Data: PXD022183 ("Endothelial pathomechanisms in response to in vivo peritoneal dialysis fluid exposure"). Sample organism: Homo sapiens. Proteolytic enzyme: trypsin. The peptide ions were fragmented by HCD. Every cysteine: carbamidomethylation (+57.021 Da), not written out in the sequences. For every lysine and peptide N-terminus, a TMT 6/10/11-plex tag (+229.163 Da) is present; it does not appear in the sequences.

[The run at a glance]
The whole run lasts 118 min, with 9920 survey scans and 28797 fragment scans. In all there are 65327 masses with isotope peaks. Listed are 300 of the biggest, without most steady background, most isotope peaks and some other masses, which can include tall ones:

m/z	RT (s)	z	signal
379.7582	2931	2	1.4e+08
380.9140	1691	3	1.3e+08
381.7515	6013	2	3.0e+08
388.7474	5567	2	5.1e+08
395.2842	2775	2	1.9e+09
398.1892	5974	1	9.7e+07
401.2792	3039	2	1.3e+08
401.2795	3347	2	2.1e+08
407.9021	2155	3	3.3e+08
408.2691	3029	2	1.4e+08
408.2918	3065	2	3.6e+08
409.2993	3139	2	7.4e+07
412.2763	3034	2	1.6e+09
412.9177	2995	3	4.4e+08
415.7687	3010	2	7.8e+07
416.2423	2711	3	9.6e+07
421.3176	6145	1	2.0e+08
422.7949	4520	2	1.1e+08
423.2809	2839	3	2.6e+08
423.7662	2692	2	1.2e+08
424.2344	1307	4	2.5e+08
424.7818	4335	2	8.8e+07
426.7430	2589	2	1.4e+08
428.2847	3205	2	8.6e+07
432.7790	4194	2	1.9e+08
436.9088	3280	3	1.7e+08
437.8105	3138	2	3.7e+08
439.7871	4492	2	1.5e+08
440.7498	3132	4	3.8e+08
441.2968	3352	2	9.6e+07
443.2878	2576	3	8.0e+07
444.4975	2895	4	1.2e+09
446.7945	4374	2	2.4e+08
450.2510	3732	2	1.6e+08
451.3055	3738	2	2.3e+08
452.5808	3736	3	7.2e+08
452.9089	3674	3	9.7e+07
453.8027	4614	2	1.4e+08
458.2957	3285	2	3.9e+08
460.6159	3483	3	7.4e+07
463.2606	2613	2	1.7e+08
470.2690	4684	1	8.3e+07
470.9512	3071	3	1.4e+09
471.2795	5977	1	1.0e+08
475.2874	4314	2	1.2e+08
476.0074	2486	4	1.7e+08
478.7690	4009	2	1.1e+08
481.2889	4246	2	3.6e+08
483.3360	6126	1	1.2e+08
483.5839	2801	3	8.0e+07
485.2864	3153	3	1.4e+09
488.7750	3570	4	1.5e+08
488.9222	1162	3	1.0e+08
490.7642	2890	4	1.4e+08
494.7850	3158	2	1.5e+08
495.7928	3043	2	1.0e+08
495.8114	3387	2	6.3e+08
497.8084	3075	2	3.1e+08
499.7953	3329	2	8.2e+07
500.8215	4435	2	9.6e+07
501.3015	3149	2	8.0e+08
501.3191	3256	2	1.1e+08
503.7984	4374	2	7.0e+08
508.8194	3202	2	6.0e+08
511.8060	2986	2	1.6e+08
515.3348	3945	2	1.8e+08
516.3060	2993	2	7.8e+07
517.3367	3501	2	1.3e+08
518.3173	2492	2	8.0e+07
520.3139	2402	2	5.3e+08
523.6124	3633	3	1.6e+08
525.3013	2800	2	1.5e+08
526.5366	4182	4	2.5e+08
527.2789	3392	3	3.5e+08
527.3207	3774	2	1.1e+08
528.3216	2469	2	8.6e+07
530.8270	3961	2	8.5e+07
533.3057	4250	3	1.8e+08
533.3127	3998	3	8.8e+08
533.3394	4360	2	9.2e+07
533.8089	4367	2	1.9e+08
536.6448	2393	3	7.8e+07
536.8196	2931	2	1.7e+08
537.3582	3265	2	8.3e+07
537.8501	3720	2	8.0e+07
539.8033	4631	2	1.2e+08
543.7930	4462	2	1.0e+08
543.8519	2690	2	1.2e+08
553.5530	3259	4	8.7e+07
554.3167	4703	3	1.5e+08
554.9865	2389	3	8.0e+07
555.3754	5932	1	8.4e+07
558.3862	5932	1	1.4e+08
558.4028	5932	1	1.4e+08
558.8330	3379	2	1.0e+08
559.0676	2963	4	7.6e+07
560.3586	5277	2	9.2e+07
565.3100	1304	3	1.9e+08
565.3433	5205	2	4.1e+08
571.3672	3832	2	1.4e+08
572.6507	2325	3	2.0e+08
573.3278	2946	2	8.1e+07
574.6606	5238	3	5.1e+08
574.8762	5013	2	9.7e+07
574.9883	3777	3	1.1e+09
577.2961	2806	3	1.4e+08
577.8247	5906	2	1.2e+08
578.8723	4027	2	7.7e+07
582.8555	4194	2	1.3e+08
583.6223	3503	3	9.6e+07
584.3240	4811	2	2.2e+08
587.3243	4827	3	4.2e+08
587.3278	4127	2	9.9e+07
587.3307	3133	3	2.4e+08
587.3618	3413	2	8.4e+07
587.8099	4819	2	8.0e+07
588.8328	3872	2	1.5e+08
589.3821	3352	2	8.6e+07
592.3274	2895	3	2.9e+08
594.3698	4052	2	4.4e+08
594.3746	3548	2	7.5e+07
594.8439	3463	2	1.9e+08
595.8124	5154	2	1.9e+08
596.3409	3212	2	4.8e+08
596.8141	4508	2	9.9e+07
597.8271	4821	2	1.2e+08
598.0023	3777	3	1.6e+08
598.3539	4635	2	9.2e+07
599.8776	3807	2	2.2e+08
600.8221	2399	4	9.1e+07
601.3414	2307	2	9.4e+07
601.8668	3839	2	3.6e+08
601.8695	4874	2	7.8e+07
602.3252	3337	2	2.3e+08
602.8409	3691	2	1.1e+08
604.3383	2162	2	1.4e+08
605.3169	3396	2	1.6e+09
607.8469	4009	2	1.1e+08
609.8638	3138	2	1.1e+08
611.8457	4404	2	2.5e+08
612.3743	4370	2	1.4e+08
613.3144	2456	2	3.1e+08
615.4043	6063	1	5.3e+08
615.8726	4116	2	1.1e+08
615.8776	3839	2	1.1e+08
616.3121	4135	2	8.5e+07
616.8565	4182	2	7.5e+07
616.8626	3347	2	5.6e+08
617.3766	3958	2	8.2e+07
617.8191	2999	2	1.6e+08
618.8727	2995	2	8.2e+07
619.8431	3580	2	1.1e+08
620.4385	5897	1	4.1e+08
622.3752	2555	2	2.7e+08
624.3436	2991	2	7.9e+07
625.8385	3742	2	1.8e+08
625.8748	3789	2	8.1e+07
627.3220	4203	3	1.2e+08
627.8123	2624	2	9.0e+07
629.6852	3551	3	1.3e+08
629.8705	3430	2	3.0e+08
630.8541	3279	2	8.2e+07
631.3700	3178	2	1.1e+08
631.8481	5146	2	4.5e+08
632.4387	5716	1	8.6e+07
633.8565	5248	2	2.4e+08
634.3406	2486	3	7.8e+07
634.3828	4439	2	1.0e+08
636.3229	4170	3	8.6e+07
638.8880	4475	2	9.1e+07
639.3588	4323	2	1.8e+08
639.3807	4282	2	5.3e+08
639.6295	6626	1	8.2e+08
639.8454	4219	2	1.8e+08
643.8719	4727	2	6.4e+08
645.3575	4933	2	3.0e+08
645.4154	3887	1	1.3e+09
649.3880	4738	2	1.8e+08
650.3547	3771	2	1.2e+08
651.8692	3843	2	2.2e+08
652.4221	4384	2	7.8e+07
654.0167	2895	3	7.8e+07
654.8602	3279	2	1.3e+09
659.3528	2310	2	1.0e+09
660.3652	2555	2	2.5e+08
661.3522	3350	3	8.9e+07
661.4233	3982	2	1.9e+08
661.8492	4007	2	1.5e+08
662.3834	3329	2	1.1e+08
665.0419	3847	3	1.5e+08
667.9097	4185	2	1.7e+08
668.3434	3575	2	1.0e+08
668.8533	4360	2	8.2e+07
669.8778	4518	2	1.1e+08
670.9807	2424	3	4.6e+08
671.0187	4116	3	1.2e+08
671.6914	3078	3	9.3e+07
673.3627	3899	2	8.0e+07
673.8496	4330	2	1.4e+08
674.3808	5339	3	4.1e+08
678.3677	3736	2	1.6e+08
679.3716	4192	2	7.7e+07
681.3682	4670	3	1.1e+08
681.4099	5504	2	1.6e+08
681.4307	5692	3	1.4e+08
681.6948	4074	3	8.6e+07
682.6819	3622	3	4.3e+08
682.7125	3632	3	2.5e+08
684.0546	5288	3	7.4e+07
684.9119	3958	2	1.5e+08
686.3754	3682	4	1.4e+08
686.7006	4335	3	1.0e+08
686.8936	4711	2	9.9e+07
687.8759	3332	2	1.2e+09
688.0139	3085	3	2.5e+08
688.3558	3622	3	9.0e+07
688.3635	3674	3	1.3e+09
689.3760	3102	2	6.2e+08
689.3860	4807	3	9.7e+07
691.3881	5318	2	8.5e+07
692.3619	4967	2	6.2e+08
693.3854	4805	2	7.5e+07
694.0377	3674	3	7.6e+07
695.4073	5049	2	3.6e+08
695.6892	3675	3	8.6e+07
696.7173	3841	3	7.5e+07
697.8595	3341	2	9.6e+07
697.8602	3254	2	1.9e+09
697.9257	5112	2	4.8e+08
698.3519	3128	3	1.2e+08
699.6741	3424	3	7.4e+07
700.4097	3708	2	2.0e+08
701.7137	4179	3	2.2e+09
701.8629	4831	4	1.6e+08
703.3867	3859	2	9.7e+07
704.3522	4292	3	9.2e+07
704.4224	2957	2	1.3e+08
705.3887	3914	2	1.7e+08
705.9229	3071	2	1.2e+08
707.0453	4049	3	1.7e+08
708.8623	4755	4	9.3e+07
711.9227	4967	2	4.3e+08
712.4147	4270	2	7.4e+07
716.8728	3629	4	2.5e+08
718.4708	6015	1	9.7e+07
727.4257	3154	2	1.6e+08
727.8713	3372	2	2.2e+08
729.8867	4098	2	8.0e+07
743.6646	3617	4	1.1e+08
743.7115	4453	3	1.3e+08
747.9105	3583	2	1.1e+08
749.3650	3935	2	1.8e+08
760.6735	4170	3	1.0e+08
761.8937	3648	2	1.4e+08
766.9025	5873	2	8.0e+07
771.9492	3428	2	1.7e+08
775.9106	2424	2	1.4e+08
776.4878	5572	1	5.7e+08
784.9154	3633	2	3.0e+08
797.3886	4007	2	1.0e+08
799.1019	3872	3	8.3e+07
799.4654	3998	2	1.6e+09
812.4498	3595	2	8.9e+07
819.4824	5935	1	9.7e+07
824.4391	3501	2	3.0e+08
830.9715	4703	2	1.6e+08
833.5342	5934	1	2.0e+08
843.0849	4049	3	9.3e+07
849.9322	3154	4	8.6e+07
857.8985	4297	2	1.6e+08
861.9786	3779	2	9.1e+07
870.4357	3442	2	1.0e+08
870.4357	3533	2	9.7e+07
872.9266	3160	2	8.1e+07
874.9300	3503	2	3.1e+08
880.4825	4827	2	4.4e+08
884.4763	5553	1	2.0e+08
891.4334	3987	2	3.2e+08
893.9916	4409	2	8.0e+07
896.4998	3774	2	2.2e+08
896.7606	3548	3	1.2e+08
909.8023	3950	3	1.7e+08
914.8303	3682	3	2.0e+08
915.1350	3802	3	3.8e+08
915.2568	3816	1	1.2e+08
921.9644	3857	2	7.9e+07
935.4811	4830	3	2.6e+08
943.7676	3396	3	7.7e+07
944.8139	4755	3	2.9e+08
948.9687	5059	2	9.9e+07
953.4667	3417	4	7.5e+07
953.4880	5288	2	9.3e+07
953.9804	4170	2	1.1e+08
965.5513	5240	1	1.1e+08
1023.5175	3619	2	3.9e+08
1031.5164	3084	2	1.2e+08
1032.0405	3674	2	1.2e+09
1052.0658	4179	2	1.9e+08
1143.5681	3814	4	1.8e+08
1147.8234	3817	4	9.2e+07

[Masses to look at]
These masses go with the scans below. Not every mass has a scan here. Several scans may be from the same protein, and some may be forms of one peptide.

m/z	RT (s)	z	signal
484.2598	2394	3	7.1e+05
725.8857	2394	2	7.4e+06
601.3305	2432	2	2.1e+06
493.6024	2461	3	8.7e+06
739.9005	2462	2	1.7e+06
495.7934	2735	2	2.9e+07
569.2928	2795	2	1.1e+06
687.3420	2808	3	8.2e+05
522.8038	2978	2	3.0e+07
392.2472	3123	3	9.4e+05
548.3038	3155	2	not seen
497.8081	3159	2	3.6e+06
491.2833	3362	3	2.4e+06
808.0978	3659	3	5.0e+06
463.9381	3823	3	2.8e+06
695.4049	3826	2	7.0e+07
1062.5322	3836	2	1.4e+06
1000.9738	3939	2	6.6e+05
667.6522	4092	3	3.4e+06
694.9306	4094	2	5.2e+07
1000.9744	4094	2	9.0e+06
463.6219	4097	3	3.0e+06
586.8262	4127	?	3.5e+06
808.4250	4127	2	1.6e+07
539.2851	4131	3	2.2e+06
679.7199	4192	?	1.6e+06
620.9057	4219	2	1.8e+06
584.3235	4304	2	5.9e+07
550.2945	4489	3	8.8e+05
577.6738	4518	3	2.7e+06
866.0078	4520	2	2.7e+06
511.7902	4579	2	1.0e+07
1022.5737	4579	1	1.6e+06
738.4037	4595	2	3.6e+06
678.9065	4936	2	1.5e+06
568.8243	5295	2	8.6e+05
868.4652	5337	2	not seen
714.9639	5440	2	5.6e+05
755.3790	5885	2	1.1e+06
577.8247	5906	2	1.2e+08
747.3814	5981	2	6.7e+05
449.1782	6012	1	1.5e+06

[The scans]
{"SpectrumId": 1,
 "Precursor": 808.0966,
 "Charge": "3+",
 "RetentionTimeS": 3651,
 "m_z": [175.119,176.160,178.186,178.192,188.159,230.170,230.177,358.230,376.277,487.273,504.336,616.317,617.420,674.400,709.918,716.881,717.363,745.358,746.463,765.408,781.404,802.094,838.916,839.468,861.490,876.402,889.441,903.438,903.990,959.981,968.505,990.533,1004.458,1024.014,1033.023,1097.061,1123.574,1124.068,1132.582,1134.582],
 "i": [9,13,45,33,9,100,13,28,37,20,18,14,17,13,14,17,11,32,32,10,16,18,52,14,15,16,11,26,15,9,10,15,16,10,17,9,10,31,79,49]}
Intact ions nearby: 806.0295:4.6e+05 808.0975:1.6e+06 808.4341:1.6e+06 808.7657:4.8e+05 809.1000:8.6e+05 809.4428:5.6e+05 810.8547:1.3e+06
Ranking:
- QEEEMQAKEDELQK, 0.99
What each peak is: 230.170 tag ion, 358.230 b1, 376.277 y1, 487.273 b2, 504.336 y2, 616.317 b3, 617.420 y3, 674.400 y7++, 709.918 y8++, 716.881 b8++, 717.363 a4, 745.358 b4, 746.463 y4, 781.404 b9++, 802.094 precursor-H2O+++, 838.916 b10++, 839.468 y10++, 861.490 y5, 876.402 b5, 903.438 b11++, 903.990 y11++, 959.981 b12++, 968.505 y12++, 990.533 y6, 1004.458 b6, 1024.014 b13++, 1033.023 y13++

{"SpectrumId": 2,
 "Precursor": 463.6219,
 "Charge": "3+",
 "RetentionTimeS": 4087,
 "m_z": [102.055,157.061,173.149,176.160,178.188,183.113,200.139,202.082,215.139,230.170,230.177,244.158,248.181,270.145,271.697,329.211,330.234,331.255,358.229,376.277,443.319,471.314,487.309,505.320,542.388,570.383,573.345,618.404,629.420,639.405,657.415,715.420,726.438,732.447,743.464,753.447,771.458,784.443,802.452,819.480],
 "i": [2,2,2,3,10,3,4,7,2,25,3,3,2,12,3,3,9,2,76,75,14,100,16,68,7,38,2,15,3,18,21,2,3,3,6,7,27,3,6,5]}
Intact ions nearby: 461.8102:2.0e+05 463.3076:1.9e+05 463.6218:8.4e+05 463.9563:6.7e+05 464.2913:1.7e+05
Ranking:
- QLVSNLEK, 0.99
What each peak is: 102.055 imm E, 202.082 internal-SN, 230.170 tag ion, 244.158 y2-H2O++, 330.234 a1, 358.229 b1, 376.277 y1, 443.319 a2, 471.314 b2, 487.309 y2-H2O, 505.320 y2, 542.388 a3, 570.383 b3, 618.404 y3, 629.420 a4, 639.405 b4-H2O, 657.415 b4, 715.420 y4-NH3, 732.447 y4, 743.464 a5, 753.447 b5-H2O, 771.458 b5, 802.452 y5-NH3, 819.480 y5

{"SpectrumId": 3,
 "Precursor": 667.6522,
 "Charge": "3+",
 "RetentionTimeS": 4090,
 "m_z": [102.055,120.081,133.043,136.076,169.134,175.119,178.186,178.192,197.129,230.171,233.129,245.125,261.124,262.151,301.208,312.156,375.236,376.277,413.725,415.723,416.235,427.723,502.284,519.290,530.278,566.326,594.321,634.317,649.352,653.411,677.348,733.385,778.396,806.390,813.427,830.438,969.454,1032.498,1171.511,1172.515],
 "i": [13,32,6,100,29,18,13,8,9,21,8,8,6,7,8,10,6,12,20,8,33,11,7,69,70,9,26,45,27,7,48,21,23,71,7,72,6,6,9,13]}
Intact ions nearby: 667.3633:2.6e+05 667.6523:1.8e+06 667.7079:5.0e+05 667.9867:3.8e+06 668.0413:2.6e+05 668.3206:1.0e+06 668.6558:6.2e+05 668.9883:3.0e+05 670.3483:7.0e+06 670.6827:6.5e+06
Ranking:
- ADNFEYSDPVDGSISR, 0.99
What each peak is: 102.055 imm E, 120.081 imm F, 136.076 imm Y, 169.134 internal-PV-CO, 175.119 y1, 197.129 internal-PV, 230.171 tag ion, 245.125 y2-NH3, 262.151 y2, 301.208 b1, 312.156 internal-DPV, 375.236 y3, 415.723 y8++, 416.235 b2, 502.284 a3, 519.290 y5, 530.278 b3, 634.317 y6, 649.352 a4, 677.348 b4, 733.385 y7, 778.396 a5, 806.390 b5, 830.438 y8, 969.454 b6, 1032.498 y10, 1171.511 b8, 1172.515 b8 13C

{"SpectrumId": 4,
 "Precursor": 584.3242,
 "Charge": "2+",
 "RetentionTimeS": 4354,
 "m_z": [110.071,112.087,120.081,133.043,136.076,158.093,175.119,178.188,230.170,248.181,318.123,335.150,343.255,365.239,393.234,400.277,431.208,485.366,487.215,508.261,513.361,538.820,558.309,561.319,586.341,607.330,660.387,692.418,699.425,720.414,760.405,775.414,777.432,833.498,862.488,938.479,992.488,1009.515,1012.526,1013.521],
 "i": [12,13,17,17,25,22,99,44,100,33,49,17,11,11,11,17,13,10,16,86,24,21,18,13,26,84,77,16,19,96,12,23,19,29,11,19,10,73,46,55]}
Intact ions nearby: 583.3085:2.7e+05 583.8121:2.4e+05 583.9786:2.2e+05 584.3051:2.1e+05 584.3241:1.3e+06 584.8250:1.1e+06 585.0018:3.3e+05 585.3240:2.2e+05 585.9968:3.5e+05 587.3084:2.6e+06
Ranking:
- YDVLICR, 0.99
What each peak is: 112.087 imm R-NH3, 133.043 imm C(cam), 136.076 imm Y, 158.093 y1-NH3, 175.119 y1, 230.170 tag ion, 318.123 y2-NH3, 335.150 y2, 365.239 a1, 393.234 b1, 431.208 y3-NH3, 508.261 b2, 561.319 y4, 607.330 b3, 660.387 y5, 692.418 a4, 720.414 b4, 775.414 y6, 833.498 b5

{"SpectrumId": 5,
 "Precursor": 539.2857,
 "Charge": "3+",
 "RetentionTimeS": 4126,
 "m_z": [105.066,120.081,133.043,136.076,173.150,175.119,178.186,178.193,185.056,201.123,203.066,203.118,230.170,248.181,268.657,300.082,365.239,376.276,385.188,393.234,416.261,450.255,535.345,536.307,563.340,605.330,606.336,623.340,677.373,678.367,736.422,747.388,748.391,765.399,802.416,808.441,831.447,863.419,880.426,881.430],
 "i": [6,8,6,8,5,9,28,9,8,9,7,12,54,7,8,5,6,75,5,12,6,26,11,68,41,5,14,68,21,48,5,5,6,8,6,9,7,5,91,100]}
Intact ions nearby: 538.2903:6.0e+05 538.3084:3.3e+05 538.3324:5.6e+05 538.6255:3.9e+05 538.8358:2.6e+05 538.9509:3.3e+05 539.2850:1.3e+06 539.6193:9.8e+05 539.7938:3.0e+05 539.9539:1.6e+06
Ranking:
- YGLDSDLSCK, 0.99
What each peak is: 133.043 imm C(cam), 136.076 imm Y, 185.056 internal-DS-H2O, 201.123 internal-LS, 203.066 internal-DS, 230.170 tag ion, 268.657 y2++, 365.239 a1, 376.276 y1, 393.234 b1, 450.255 b2, 535.345 a3, 536.307 y2, 563.340 b3, 605.330 y3-H2O, 623.340 y3, 678.367 b4, 736.422 y4, 747.388 b5-H2O, 765.399 b5, 880.426 b6, 881.430 b6 13C

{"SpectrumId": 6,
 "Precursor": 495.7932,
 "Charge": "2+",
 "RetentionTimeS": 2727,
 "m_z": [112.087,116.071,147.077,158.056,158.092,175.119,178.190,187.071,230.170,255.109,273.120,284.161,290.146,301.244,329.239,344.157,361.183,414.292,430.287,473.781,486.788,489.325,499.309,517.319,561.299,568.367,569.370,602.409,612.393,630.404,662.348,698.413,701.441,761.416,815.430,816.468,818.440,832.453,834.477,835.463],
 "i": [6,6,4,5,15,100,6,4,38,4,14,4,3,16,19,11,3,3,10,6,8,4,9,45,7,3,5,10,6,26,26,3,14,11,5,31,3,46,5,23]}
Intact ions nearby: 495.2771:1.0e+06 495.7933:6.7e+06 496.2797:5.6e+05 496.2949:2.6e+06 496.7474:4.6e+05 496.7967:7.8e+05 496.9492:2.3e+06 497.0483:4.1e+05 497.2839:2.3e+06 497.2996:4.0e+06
Ranking:
- VTSIADR, 0.99
What each peak is: 112.087 imm R-NH3, 158.092 y1-NH3, 175.119 y1, 187.071 internal-AD, 230.170 tag ion, 273.120 y2-NH3, 290.146 y2, 301.244 a1, 329.239 b1, 344.157 y3-NH3, 361.183 y3, 430.287 b2, 486.788 precursor-H2O++, 489.325 a3, 499.309 b3-H2O, 517.319 b3, 561.299 y5, 602.409 a4, 612.393 b4-H2O, 630.404 b4, 662.348 y6, 701.441 b5, 816.468 b6

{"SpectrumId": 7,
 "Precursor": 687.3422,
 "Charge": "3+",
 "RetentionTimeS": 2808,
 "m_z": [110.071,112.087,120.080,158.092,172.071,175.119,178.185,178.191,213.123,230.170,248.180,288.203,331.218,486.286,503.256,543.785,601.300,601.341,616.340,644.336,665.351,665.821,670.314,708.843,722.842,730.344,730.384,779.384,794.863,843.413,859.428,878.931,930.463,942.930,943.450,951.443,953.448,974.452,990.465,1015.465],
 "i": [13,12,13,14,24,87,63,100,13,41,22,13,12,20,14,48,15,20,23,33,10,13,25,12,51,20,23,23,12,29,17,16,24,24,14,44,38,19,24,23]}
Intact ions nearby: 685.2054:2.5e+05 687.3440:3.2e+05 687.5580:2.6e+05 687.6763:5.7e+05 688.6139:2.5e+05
Ranking:
- LEEEEDRGQQ[+0.9840]LQAER, 0.70
- LEEEEDRGQ[+0.9840]QLQAER, 0.30
What each peak is for the leading candidate: 112.087 imm R-NH3, 158.092 y1-NH3, 175.119 y1, 230.170 tag ion, 503.256 y4, 543.785 y9++, 601.300 y10++, 601.341 b3, 616.340 y5, 665.821 y11++, 722.842 b10++, 730.344 y12++, 730.384 b4, 779.384 b11++, 794.863 y13++, 843.413 b12++, 859.428 b5, 878.931 b13++, 930.463 y8, 943.450 b14++, 974.452 b6

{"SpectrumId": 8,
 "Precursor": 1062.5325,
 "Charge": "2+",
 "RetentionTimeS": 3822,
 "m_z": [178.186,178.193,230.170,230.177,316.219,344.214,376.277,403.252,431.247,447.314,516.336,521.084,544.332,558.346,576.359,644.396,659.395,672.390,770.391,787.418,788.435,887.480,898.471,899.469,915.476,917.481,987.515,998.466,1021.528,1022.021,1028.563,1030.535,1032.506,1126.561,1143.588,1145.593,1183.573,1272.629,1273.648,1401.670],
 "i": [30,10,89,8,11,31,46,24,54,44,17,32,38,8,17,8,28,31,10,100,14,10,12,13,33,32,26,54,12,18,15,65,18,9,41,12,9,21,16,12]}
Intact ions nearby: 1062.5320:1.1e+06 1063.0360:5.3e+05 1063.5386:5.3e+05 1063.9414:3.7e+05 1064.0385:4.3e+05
Ranking:
- NSLQDQLDEEM[+15.9949]EAK, 0.99
What each peak is: 230.170 tag ion, 316.219 a1, 344.214 b1, 376.277 y1, 403.252 a2, 431.247 b2, 447.314 y2, 516.336 a3, 544.332 b3, 558.346 y3-H2O, 576.359 y3, 644.396 a4, 659.395 y4-CH4SO, 672.390 b4, 770.391 b5-NH3, 787.418 b5, 788.435 y5-CH4SO, 887.480 a6, 915.476 b6, 917.481 y6-CH4SO, 1028.563 b7, 1030.535 precursor-CH4SO++, 1032.506 y7-CH4SO, 1126.561 b8-NH3, 1143.588 b8, 1145.593 y8-CH4SO, 1272.629 b9, 1273.648 y9-CH4SO, 1401.670 b10

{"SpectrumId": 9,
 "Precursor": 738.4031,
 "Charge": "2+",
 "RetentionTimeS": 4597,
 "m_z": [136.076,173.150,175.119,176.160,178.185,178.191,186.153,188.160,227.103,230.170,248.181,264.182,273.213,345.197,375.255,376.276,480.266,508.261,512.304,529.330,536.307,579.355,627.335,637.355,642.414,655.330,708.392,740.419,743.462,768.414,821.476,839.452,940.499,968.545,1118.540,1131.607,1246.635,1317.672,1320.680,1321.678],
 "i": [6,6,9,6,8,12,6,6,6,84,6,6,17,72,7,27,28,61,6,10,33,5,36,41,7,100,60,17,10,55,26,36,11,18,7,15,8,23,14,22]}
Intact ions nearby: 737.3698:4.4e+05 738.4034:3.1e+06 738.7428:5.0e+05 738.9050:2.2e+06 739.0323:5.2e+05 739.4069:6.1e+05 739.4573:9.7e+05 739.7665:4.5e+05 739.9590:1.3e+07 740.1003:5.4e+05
Ranking:
- DYFIATCK, 0.99
What each peak is: 136.076 imm Y, 230.170 tag ion, 345.197 b1, 376.276 y1, 480.266 a2, 508.261 b2, 536.307 y2, 627.335 a3, 637.355 y3, 655.330 b3, 708.392 y4, 740.419 a4, 768.414 b4, 821.476 y5, 839.452 b5, 940.499 b6, 968.545 y6, 1131.607 y7

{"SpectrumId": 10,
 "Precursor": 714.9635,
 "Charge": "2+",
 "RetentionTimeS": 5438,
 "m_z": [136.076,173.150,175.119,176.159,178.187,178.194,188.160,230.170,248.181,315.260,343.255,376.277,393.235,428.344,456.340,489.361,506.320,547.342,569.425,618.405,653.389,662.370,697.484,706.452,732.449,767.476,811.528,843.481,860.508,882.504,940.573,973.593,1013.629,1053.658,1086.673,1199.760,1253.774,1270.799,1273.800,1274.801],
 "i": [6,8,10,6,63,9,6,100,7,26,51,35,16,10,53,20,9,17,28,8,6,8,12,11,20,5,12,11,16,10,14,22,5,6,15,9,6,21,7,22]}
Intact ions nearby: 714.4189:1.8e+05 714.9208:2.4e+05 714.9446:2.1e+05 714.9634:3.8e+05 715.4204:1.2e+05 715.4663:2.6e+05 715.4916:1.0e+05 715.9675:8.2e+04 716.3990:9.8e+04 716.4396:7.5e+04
Ranking:
- LLLQNELK, 0.99
What each peak is: 230.170 tag ion, 315.260 a1, 343.255 b1, 376.277 y1, 428.344 a2, 456.340 b2, 489.361 y2, 569.425 b3, 618.405 y3, 697.484 b4, 706.452 precursor-NH3++, 732.449 y4, 811.528 b5, 843.481 y5-NH3, 860.508 y5, 940.573 b6, 973.593 y6, 1053.658 b7, 1086.673 y7

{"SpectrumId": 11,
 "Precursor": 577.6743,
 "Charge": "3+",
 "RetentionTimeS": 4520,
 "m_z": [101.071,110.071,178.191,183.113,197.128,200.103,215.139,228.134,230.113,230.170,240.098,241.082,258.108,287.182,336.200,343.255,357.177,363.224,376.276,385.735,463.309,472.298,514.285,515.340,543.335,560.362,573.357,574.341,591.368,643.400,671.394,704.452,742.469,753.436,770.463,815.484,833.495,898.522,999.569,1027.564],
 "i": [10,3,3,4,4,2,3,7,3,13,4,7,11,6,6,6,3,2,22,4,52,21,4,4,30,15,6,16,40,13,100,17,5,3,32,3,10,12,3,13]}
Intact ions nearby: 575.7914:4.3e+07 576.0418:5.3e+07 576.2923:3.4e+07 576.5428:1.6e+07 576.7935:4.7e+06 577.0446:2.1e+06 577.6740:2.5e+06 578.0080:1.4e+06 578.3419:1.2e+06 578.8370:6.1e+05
Ranking:
- LEAQVQELQSK, 0.99
What each peak is: 101.071 imm Q, 200.103 internal-AQ, 228.134 internal-QV, 230.113 internal-QE-CO, 230.170 tag ion, 240.098 internal-QE-H2O, 258.108 internal-QE, 287.182 y3-H2O++, 343.255 b1, 357.177 internal-VQE, 376.276 y1, 463.309 y2, 472.298 b2, 515.340 a3, 543.335 b3, 573.357 y3-H2O, 574.341 y3-NH3, 591.368 y3, 643.400 a4, 671.394 b4, 704.452 y4, 742.469 a5, 753.436 b5-NH3, 770.463 b5, 815.484 y5-H2O, 833.495 y5, 898.522 b6, 999.569 a7, 1027.564 b7

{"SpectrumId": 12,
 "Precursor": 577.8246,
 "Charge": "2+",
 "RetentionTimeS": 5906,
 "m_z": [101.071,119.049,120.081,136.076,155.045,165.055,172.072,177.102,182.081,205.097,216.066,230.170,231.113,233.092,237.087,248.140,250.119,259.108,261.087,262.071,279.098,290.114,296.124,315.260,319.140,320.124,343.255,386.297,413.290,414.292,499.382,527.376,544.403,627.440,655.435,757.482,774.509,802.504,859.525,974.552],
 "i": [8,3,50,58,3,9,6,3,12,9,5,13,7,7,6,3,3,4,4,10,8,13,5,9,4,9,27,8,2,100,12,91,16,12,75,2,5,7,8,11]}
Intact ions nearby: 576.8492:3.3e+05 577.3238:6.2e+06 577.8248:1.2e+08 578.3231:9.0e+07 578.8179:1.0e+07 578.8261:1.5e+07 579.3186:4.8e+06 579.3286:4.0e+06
Ranking:
- LAIQFGNY, 0.99
What each peak is: 101.071 imm Q, 120.081 imm F, 136.076 imm Y, 172.072 internal-GN, 177.102 internal-FG-CO, 182.081 y1, 205.097 internal-FG, 230.170 tag ion, 279.098 y2-NH3, 296.124 y2, 315.260 a1, 319.140 internal-FGN, 343.255 b1, 386.297 a2, 414.292 b2, 499.382 a3, 527.376 b3, 627.440 a4, 655.435 b4, 774.509 a5, 802.504 b5, 859.525 b6

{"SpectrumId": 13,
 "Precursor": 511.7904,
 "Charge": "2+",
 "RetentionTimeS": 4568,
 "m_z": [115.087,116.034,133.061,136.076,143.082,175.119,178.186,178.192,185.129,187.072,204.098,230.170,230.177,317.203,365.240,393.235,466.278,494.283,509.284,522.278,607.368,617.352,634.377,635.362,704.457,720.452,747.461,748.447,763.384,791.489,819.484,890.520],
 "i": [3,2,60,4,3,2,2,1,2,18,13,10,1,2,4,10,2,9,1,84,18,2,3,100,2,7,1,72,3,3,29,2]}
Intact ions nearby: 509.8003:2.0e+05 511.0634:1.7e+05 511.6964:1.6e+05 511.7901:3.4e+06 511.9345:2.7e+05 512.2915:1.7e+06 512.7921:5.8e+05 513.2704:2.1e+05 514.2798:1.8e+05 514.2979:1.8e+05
Ranking:
- YEILAAN, 0.99
What each peak is: 115.087 internal-AA-CO, 116.034 y1-NH3, 133.061 y1, 136.076 imm Y, 143.082 internal-AA, 185.129 internal-LA, 187.072 y2-NH3, 204.098 y2, 230.170 tag ion, 365.240 a1, 393.235 b1, 494.283 a2, 522.278 b2, 607.368 a3, 617.352 b3-H2O, 635.362 b3, 720.452 a4, 748.447 b4, 791.489 a5, 819.484 b5, 890.520 b6

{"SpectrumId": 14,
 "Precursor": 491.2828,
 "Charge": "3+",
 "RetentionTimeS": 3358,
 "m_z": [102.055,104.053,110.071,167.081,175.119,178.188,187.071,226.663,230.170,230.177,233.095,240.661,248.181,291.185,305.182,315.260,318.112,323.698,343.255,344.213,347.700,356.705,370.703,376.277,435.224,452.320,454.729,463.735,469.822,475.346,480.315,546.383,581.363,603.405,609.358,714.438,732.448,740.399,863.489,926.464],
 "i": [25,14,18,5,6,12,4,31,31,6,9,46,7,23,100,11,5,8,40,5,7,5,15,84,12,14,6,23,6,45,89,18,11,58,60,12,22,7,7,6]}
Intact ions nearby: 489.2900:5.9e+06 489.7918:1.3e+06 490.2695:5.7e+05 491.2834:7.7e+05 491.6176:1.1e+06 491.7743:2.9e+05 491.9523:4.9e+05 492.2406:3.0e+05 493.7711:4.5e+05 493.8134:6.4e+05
Ranking:
- LHEMEGAVK, 0.99
What each peak is: 102.055 imm E, 104.053 imm M, 110.071 imm H, 187.071 internal-EG, 230.170 tag ion, 240.661 b2++, 305.182 b3++, 315.260 a1, 318.112 internal-MEG, 343.255 b1, 370.703 b4++, 376.277 y1, 435.224 b5++, 452.320 a2, 454.729 b6-H2O++, 463.735 b6++, 475.346 y2, 480.315 b2, 546.383 y3, 581.363 a3, 603.405 y4, 609.358 b3, 714.438 y5-H2O, 732.448 y5, 740.399 b4, 863.489 y6, 926.464 b6

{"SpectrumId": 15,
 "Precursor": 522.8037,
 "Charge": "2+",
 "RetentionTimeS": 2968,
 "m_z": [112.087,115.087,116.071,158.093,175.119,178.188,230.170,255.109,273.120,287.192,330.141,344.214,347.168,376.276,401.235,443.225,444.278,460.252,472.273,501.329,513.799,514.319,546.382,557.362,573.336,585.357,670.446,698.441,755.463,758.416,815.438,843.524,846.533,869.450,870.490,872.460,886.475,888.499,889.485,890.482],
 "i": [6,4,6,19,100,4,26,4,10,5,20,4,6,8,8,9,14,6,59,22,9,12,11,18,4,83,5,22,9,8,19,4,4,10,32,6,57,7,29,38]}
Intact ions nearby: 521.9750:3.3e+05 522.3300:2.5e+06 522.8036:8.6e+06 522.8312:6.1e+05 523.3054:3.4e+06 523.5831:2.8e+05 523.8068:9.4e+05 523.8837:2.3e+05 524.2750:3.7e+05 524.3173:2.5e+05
Ranking:
- GGGALLGDR, 0.99
What each peak is: 112.087 imm R-NH3, 158.093 y1-NH3, 175.119 y1, 230.170 tag ion, 273.120 y2-NH3, 287.192 b1, 330.141 y3-NH3, 344.214 b2, 347.168 y3, 401.235 b3, 443.225 y4-NH3, 444.278 a4, 460.252 y4, 472.273 b4, 513.799 precursor-H2O++, 557.362 a5, 573.336 y5, 585.357 b5, 670.446 a6, 698.441 b6, 755.463 b7, 758.416 y8, 870.490 b8

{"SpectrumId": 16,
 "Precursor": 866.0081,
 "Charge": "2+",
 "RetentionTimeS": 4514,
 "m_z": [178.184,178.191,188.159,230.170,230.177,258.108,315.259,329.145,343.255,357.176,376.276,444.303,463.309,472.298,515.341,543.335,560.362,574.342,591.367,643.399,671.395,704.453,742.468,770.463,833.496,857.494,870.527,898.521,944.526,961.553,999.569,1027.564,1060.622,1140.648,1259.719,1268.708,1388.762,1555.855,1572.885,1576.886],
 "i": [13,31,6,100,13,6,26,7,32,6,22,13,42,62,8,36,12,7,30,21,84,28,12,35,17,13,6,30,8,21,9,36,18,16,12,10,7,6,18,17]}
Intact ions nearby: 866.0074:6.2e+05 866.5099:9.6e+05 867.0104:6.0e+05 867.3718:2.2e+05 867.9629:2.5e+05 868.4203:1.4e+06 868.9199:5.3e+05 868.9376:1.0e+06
Same neutral mass as scan 11, at another charge and at about the same time. Shared peaks include that scan's b5, b6, b7, y1, y2, y3, y4 and y5.
Ranking:
- LEAQVQELQSK, 0.99
What each peak is: 230.170 tag ion, 258.108 internal-QE, 315.259 a1, 329.145 internal-EAQ, 343.255 b1, 357.176 internal-VQE, 376.276 y1, 444.303 a2, 463.309 y2, 472.298 b2, 515.341 a3, 543.335 b3, 574.342 y3-NH3, 591.367 y3, 643.399 a4, 671.395 b4, 704.453 y4, 742.468 a5, 770.463 b5, 833.496 y5, 857.494 precursor-NH3++, 870.527 a6, 898.521 b6, 944.526 y6-NH3, 961.553 y6, 999.569 a7, 1027.564 b7, 1060.622 y7, 1140.648 b8, 1259.719 y9, 1268.708 b9, 1388.762 y10

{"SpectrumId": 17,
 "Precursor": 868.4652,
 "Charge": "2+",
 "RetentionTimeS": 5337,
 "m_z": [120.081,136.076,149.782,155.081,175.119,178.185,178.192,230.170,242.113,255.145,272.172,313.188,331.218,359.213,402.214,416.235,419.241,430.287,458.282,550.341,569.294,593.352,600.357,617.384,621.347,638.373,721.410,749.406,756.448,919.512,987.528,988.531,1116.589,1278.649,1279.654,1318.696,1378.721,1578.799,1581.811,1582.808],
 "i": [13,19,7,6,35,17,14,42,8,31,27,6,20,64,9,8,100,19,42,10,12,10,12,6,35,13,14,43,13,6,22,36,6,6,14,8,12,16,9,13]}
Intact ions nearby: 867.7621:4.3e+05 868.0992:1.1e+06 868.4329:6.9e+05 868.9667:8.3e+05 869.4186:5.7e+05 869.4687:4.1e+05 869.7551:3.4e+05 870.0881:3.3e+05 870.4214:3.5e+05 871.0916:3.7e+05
Ranking:
- EVYQPGSVLDFPR, 0.99
What each peak is: 120.081 imm F, 136.076 imm Y, 155.081 internal-PG, 175.119 y1, 230.170 tag ion, 242.113 internal-PGS, 255.145 y2-NH3, 272.172 y2, 331.218 a1, 359.213 b1, 402.214 y3-NH3, 419.241 y3, 430.287 a2, 458.282 b2, 569.294 internal-PGSVLD, 593.352 a3, 621.347 b3, 721.410 a4, 749.406 b4, 987.528 y9, 1278.649 y11

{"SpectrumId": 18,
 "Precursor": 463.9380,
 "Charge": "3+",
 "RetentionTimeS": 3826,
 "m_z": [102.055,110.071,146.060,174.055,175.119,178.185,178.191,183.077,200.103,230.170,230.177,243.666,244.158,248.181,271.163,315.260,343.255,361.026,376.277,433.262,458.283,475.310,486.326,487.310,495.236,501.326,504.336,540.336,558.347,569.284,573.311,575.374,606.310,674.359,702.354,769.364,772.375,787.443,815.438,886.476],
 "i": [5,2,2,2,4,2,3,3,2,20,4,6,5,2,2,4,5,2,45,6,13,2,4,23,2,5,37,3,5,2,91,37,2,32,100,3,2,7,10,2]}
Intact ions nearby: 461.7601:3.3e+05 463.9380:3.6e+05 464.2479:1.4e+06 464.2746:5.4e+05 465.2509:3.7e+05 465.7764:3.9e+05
Ranking:
- LDDEIAQK, 0.99
What each peak is: 102.055 imm E, 200.103 internal-AQ, 230.170 tag ion, 244.158 y2-NH3++, 315.260 a1, 343.255 b1, 376.277 y1, 458.283 b2, 486.326 y2-H2O, 487.310 y2-NH3, 504.336 y2, 558.347 y3-NH3, 573.311 b3, 575.374 y3, 674.359 a4, 702.354 b4, 787.443 a5, 815.438 b5, 886.476 b6

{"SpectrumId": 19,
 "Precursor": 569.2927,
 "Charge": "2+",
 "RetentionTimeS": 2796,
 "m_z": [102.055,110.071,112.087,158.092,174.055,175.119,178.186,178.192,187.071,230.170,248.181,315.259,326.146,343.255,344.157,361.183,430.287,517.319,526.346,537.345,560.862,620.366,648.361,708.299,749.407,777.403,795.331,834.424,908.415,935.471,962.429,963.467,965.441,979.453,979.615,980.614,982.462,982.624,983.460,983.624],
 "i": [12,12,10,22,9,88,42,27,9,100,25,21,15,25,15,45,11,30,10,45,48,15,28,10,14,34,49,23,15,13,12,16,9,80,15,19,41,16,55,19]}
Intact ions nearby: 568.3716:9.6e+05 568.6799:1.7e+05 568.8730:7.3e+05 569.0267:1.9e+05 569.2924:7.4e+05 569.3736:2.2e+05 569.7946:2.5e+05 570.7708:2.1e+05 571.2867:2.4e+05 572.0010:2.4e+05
Ranking:
- ISSMEGER, 0.99
What each peak is: 102.055 imm E, 112.087 imm R-NH3, 158.092 y1-NH3, 175.119 y1, 230.170 tag ion, 315.259 a1, 343.255 b1, 344.157 y3-NH3, 361.183 y3, 430.287 b2, 517.319 b3, 620.366 a4, 648.361 b4, 708.299 y6, 749.407 a5, 777.403 b5, 795.331 y7, 834.424 b6, 935.471 a7, 963.467 b7

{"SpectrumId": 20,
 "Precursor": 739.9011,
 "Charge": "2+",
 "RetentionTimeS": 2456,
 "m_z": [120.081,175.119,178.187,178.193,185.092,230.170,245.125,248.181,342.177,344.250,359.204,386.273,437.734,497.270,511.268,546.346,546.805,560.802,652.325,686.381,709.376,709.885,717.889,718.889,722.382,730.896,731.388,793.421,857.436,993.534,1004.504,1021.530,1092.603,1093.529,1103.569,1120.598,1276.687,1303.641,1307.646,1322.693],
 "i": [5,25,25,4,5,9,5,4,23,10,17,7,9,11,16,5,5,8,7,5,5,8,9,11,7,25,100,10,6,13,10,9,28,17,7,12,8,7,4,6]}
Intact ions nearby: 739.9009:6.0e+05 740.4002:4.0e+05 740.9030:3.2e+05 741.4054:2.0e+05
Ranking:
- RGNETSFVPSR, 0.99
What each peak is: 120.081 imm F, 175.119 y1, 185.092 internal-PS, 230.170 tag ion, 245.125 y2-NH3, 342.177 y3-NH3, 359.204 y3, 386.273 b1, 437.734 b6++, 511.268 b7++, 560.802 b8++, 686.381 b4, 730.896 precursor-H2O++, 731.388 precursor-NH3++, 793.421 y7, 857.436 b6-NH3, 993.534 a7, 1004.504 b7-NH3, 1021.530 b7, 1092.603 a8, 1093.529 y10, 1103.569 b8-NH3, 1120.598 b8

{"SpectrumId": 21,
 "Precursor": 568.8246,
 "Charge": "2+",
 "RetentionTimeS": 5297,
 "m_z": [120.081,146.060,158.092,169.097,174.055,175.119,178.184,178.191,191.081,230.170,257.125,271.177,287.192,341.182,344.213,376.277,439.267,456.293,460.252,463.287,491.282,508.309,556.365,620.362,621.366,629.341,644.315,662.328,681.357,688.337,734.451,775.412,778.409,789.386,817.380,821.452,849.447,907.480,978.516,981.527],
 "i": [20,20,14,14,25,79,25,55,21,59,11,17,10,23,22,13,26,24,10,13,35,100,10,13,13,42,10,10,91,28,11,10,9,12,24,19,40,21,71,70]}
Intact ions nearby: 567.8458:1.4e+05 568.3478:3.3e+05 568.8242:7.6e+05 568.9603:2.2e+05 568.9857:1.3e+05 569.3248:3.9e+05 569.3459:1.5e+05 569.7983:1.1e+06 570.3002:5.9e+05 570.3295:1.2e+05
Ranking:
- GGFW[+3.9949]PALR, 0.90
What each peak is: 120.081 imm F, 158.092 y1-NH3, 175.119 y1, 230.170 tag ion, 271.177 y2-NH3, 287.192 b1, 344.213 b2, 439.267 y4-NH3, 456.293 y4, 463.287 a3, 491.282 b3, 629.341 y5-NH3, 681.357 b4, 778.409 b5, 821.452 a6, 849.447 b6

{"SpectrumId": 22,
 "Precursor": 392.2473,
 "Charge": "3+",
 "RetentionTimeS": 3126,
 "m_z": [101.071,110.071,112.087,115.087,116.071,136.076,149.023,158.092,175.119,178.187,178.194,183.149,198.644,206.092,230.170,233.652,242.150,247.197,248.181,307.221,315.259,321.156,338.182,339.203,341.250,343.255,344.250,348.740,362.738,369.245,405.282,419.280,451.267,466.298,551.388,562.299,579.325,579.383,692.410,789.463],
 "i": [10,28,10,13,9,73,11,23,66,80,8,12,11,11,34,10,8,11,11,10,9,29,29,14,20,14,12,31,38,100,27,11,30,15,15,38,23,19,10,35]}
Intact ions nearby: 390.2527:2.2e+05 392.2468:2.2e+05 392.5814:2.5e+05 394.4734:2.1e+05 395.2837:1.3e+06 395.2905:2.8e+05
Ranking:
- RPLQLYR, 0.99
What each peak is: 101.071 imm Q, 112.087 imm R-NH3, 136.076 imm Y, 158.092 y1-NH3, 175.119 y1, 230.170 tag ion, 233.652 b2-NH3++, 242.150 internal-LQ, 321.156 y2-NH3, 338.182 y2, 339.203 internal-PLQ, 362.738 b4++, 419.280 b5++, 451.267 y3, 466.298 b2-NH3, 562.299 y4-NH3, 579.325 y4, 579.383 b3-NH3, 692.410 y5, 789.463 y6

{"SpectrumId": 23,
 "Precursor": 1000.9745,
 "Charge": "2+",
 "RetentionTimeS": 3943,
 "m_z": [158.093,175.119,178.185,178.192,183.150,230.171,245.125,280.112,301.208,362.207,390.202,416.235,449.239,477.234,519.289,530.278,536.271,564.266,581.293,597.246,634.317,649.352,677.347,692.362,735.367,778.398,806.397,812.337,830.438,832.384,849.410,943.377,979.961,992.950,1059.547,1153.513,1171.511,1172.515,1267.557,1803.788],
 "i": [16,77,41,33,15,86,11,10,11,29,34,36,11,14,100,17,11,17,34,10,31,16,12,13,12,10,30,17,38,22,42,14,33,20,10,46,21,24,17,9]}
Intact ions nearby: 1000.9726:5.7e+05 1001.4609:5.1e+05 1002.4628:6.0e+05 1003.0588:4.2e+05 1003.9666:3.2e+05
Same neutral mass as scan 3, in a different charge state, but 2 min earlier. Shared peaks include scan 3's b3, b4, b5, b8, y1, y5, y6 and y8.
Ranking:
- ADNFEYSDPVDGSISR, 0.99
What each peak is: 158.093 y1-NH3, 175.119 y1, 230.171 tag ion, 245.125 y2-NH3, 301.208 b1, 416.235 b2, 519.289 y5, 530.278 b3, 634.317 y6, 649.352 a4, 677.347 b4, 778.398 a5, 806.397 b5, 830.438 y8, 1171.511 b8, 1172.515 b8 13C

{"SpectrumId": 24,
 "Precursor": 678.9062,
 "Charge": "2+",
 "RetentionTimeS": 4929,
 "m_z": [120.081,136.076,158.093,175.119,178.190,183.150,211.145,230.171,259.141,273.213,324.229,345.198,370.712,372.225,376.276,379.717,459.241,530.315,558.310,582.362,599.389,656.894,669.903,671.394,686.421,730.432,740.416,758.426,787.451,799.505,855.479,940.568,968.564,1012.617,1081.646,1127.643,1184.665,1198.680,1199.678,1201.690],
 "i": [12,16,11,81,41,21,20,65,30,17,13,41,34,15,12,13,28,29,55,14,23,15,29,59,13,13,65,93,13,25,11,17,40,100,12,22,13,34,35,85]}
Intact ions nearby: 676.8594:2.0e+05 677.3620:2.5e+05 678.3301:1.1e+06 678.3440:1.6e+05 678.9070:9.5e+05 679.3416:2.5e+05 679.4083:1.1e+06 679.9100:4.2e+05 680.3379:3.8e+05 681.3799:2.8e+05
Ranking:
- DGGVLSPILTR, 0.99
What each peak is: 158.093 y1-NH3, 175.119 y1, 183.150 internal-PI-CO, 211.145 internal-PI, 230.171 tag ion, 259.141 y2-NH3, 324.229 internal-PIL, 345.198 b1, 372.225 y3-NH3, 459.241 b3, 530.315 a4, 558.310 b4, 582.362 y5-NH3, 599.389 y5, 669.903 precursor-H2O++, 671.394 b5, 686.421 y6, 730.432 a6, 740.416 b6-H2O, 758.426 b6, 799.505 y7, 855.479 b7, 940.568 a8, 968.564 b8, 1012.617 y10, 1081.646 b9

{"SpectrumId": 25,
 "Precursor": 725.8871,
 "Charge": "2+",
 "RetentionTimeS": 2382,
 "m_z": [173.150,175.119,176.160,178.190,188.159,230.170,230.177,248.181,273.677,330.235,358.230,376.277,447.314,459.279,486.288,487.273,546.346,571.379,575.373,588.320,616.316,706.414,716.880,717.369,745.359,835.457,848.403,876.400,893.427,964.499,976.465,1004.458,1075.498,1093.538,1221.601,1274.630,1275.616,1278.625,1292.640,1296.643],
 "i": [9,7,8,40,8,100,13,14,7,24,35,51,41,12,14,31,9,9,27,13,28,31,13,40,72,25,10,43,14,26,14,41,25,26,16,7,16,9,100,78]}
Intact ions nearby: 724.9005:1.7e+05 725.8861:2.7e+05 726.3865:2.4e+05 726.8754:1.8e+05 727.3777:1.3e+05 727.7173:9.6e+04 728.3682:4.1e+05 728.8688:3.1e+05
Compared with scan 1, the neutral mass is about 971.51 Da lighter. The peaks in common include that scan's b1, b2, b3, b4, b5, b6 and y1.
Ranking:
- QEEEMQAK, 0.99
What each peak is: 230.170 tag ion, 330.235 a1, 358.230 b1, 376.277 y1, 447.314 y2, 459.279 a2, 487.273 b2, 575.373 y3, 588.320 a3, 616.316 b3, 706.414 y4, 716.880 precursor-H2O++, 717.369 precursor-NH3++, 745.359 b4, 835.457 y5, 848.403 a5, 876.400 b5, 964.499 y6, 976.465 a6, 1004.458 b6, 1075.498 b7, 1093.538 y7

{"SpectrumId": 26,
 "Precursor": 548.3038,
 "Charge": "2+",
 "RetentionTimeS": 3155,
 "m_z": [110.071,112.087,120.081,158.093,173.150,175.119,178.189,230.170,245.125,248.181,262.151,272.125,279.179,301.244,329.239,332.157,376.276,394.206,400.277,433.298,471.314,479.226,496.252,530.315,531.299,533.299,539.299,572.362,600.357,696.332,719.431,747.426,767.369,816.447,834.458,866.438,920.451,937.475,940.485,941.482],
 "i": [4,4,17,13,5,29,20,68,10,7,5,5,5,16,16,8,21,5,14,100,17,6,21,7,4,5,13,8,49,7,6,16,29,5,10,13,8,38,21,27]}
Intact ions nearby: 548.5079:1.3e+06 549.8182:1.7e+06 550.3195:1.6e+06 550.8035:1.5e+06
Ranking:
- VAAEFSSR, 0.99
What each peak is: 112.087 imm R-NH3, 120.081 imm F, 158.093 y1-NH3, 175.119 y1, 230.170 tag ion, 245.125 y2-NH3, 262.151 y2, 272.125 internal-AAE, 301.244 a1, 329.239 b1, 332.157 y3-NH3, 400.277 b2, 471.314 b3, 479.226 y4-NH3, 496.252 y4, 539.299 precursor-H2O++, 572.362 a4, 600.357 b4, 696.332 y6, 719.431 a5, 747.426 b5, 767.369 y7, 816.447 b6-H2O, 834.458 b6

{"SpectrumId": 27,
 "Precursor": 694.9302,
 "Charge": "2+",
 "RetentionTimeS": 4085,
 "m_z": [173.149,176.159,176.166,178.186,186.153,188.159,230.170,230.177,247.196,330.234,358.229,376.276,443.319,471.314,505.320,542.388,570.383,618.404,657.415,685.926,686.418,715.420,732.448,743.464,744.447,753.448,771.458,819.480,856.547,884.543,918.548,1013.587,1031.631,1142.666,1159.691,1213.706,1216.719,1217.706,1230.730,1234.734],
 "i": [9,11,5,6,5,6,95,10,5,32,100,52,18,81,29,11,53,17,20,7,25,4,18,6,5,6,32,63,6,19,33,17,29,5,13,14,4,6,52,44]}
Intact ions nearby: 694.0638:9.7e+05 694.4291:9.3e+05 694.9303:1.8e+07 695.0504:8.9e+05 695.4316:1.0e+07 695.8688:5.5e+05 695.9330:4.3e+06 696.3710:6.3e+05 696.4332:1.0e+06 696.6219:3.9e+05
The same neutral mass as scan 2, in a different charge state and at about the same time. Shared peaks include that scan's b3, b4, b5, y1, y2, y3, y4 and y5.
Ranking:
- QLVSNLEK, 0.99
What each peak is: 230.170 tag ion, 330.234 a1, 358.229 b1, 376.276 y1, 443.319 a2, 471.314 b2, 505.320 y2, 542.388 a3, 570.383 b3, 618.404 y3, 657.415 b4, 685.926 precursor-H2O++, 686.418 precursor-NH3++, 715.420 y4-NH3, 732.448 y4, 743.464 a5, 753.448 b5-H2O, 771.458 b5, 819.480 y5, 856.547 a6, 884.543 b6, 918.548 y6, 1013.587 b7, 1031.631 y7

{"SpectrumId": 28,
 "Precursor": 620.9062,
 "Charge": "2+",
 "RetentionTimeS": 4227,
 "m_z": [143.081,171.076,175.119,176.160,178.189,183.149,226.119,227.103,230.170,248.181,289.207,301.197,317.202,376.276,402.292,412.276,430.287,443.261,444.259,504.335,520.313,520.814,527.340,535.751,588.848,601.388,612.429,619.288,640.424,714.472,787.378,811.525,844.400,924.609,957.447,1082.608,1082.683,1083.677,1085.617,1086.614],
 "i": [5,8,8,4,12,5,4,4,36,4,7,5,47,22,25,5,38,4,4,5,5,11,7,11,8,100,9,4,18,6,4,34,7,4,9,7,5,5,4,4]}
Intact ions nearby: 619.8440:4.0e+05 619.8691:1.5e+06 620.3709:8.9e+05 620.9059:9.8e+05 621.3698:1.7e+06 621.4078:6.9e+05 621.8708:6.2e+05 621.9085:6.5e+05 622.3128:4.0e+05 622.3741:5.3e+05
Ranking:
- SIPIPQK, 0.80
- SIPLPQK, 0.20
What each peak is for the leading candidate: 226.119 internal-PQ, 230.170 tag ion, 289.207 a1, 317.202 b1, 376.276 y1, 402.292 a2, 412.276 b2-H2O, 430.287 b2, 504.335 y2, 527.340 b3, 601.388 y3, 612.429 a4, 640.424 b4, 714.472 y4, 811.525 y5, 924.609 y6

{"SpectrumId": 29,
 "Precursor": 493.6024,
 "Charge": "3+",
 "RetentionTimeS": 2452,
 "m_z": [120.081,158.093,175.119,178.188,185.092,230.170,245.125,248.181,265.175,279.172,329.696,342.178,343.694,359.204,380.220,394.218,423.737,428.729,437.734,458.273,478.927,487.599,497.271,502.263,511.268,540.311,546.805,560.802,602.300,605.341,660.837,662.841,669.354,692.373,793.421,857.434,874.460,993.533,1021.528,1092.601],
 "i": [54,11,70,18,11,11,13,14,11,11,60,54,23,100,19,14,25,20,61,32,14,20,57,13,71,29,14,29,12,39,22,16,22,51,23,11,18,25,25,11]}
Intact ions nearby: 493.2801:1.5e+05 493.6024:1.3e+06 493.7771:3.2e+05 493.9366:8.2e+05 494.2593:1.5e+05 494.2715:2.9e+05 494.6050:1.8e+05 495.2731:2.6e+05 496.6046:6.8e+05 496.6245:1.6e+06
Same neutral mass as scan 20, at another charge and at about the same time. Shared peaks include that scan's b6++, b7, b7++, b8++, y1, y3 and y7.
Ranking:
- RGNETSFVPSR, 0.99
What each peak is: 120.081 imm F, 158.093 y1-NH3, 175.119 y1, 185.092 internal-PS, 230.170 tag ion, 245.125 y2-NH3, 279.172 b3++, 342.178 y3-NH3, 343.694 b4++, 359.204 y3, 394.218 b5++, 428.729 b6-H2O++, 437.734 b6++, 458.273 y4, 487.599 precursor-H2O+++, 502.263 b7-H2O++, 511.268 b7++, 540.311 b3-NH3, 560.802 b8++, 605.341 y5, 669.354 b4-NH3, 692.373 y6, 793.421 y7, 857.434 b6-NH3, 874.460 b6, 993.533 a7, 1021.528 b7

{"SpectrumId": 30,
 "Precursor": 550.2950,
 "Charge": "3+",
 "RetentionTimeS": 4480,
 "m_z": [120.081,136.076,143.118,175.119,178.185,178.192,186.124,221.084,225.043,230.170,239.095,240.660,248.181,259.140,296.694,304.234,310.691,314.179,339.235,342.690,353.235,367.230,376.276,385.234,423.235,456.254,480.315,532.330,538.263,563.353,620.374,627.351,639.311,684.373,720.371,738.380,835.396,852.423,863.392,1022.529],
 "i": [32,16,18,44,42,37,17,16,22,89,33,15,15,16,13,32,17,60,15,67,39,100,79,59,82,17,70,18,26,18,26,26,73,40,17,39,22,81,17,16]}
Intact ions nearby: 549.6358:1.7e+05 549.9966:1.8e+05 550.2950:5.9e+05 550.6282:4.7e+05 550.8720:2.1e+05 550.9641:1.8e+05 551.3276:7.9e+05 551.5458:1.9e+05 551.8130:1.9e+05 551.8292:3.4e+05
Ranking:
- HLM[+15.9949]GINVTDFTR, 0.99
What each peak is: 120.081 imm F, 175.119 y1, 230.170 tag ion, 240.660 b2++, 259.140 y2-NH3, 314.179 b3++, 339.235 a1, 342.690 b4++, 367.230 b1, 423.235 y3, 456.254 b6++, 480.315 b2, 538.263 y4, 563.353 b3-CH4SO, 620.374 b4-CH4SO, 627.351 b3, 639.311 y5, 684.373 b4, 720.371 y6-H2O, 738.380 y6, 835.396 y7-NH3, 852.423 y7, 1022.529 y9

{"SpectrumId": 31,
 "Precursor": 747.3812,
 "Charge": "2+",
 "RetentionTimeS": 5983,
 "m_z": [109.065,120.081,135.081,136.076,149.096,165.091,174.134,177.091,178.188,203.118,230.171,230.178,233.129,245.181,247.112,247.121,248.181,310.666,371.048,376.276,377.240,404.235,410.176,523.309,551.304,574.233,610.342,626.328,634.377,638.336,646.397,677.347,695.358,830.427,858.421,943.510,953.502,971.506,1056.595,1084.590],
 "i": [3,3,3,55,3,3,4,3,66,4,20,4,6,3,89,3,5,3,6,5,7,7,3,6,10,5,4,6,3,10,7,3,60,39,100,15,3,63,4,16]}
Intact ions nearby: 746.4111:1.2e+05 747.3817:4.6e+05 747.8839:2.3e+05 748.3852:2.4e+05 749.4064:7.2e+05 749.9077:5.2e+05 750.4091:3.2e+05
Ranking:
- SSFSGYLLYPM, 0.99
What each peak is: 120.081 imm F, 136.076 imm Y, 230.171 tag ion, 247.112 y2, 404.235 b2, 410.176 y3, 523.309 a3, 551.304 b3, 610.342 a4, 638.336 b4, 677.347 b5-H2O, 695.358 b5, 830.427 a6, 858.421 b6, 943.510 a7, 953.502 b7-H2O, 971.506 b7, 1056.595 a8, 1084.590 b8

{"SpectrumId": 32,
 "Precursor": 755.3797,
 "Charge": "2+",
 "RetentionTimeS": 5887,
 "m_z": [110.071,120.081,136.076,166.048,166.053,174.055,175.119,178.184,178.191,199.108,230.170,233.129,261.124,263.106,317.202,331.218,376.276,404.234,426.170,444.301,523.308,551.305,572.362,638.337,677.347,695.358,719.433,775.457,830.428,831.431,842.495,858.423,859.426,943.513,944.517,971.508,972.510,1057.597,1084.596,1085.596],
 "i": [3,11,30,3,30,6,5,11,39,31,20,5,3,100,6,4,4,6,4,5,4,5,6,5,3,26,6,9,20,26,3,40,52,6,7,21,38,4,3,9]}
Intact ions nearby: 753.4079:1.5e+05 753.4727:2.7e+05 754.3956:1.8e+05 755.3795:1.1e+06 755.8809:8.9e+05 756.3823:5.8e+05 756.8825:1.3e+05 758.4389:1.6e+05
Against scan 31, this peptide measures about 16.00 Da heavier. The peaks in common include that scan's b2, b3, b4, b5, b6, b7 and b8. Moved by the same mass: that scan's y2 to 263.106, y3 to 426.170.
Ranking:
- SSFSGYLLYPM[+15.9949], 0.95
What each peak is: 120.081 imm F, 136.076 imm Y, 166.053 y1, 199.108 y2-CH4SO, 230.170 tag ion, 233.129 internal-YP-CO, 261.124 internal-YP, 263.106 y2, 317.202 b1, 404.234 b2, 426.170 y3, 523.308 a3, 551.305 b3, 638.337 b4, 677.347 b5-H2O, 695.358 b5, 830.428 a6, 858.423 b6, 943.513 a7, 944.517 a7 13C, 971.508 b7, 1084.596 b8

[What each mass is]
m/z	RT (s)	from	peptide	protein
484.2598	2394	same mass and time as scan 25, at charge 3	QEEEMQAK	MYH11
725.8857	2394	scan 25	QEEEMQAK	MYH11
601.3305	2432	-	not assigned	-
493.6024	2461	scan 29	RGNETSFVPSR	MYH11
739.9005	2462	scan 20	RGNETSFVPSR	MYH11
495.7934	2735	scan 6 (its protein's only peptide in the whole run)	VTSIADR	PRPS1 (or a close relative) (rests on one peptide)
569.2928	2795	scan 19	ISSMEGER	MTOR
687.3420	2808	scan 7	LEEEEDRGQQ[+0.9840]LQAER (site uncertain)	MYH11
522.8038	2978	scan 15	GGGALLGDR	C1R (or a close relative)
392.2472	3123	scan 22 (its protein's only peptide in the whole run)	RPLQLYR	LYRM9 (rests on one peptide)
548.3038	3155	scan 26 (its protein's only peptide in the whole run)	VAAEFSSR	VPS52 (rests on one peptide)
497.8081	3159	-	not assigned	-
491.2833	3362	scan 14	LHEMEGAVK	MYH11
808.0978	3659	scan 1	QEEEMQAKEDELQK	MYH11
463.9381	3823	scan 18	LDDEIAQK	MYH11
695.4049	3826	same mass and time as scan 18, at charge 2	LDDEIAQK	MYH11
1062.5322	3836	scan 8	NSLQDQLDEEM[+15.9949]EAK	MYH11
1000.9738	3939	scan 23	ADNFEYSDPVDGSISR	PGM1
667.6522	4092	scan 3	ADNFEYSDPVDGSISR	PGM1
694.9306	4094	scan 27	QLVSNLEK	MYH11
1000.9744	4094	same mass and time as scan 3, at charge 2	ADNFEYSDPVDGSISR	PGM1
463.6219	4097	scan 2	QLVSNLEK	MYH11
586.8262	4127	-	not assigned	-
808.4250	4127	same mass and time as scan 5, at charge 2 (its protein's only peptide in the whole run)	YGLDSDLSCK	SERPINF1 (rests on one peptide)
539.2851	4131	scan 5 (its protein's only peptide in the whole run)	YGLDSDLSCK	SERPINF1 (rests on one peptide)
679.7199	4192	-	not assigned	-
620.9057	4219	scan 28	SIPIPQK (I or L uncertain)	C1R (or a close relative)
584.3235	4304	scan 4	YDVLICR	MTOR
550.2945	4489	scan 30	HLM[+15.9949]GINVTDFTR	MYH11
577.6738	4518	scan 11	LEAQVQELQSK	MYH11
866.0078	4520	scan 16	LEAQVQELQSK	MYH11
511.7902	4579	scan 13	YEILAAN	MYH11
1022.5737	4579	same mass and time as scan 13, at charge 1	YEILAAN	MYH11
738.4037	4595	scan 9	DYFIATCK	C1R
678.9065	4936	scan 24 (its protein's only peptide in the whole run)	DGGVLSPILTR	MEST (rests on one peptide)
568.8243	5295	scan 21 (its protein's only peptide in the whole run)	GGFW[+3.9949]PALR	PXMP2 (rests on one peptide)
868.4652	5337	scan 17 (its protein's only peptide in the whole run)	EVYQPGSVLDFPR	GNL1 (rests on one peptide)
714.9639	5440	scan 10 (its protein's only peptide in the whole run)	LLLQNELK	ROCK1 (rests on one peptide)
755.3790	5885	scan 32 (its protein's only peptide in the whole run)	SSFSGYLLYPM[+15.9949]	COL8A1 (rests on one peptide)
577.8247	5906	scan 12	LAIQFGNY	BGN
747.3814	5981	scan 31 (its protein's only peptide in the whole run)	SSFSGYLLYPM	COL8A1 (rests on one peptide)
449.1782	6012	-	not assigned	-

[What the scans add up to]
- Scans 1, 2, 7, 8, 11, 13, 14, 16, 18, 20, 25, 27, 29 and 30: 11 peptides of Myosin-11 (MYH11, P35749). These scans cover residues 383-394, 728-734, 850-863, 931-945, 1099-1106, 1257-1267, 1346-1359, 1441-1448, 1801-1809 and 1930-1940 of its 1972 residues.
- Scans 4 and 19: 2 peptides of Serine/threonine-protein kinase mTOR (MTOR, P42345). These scans cover residues 274-281 and 1209-1215 of its 2549 residues.
- Scans 9, 15 and 28: 3 peptides of Complement C1r subcomponent (C1R, P00736). These scans cover residues 18-24, 332-339 and 487-495 of its 705 residues. 2 of the peptides could also come from a close relative.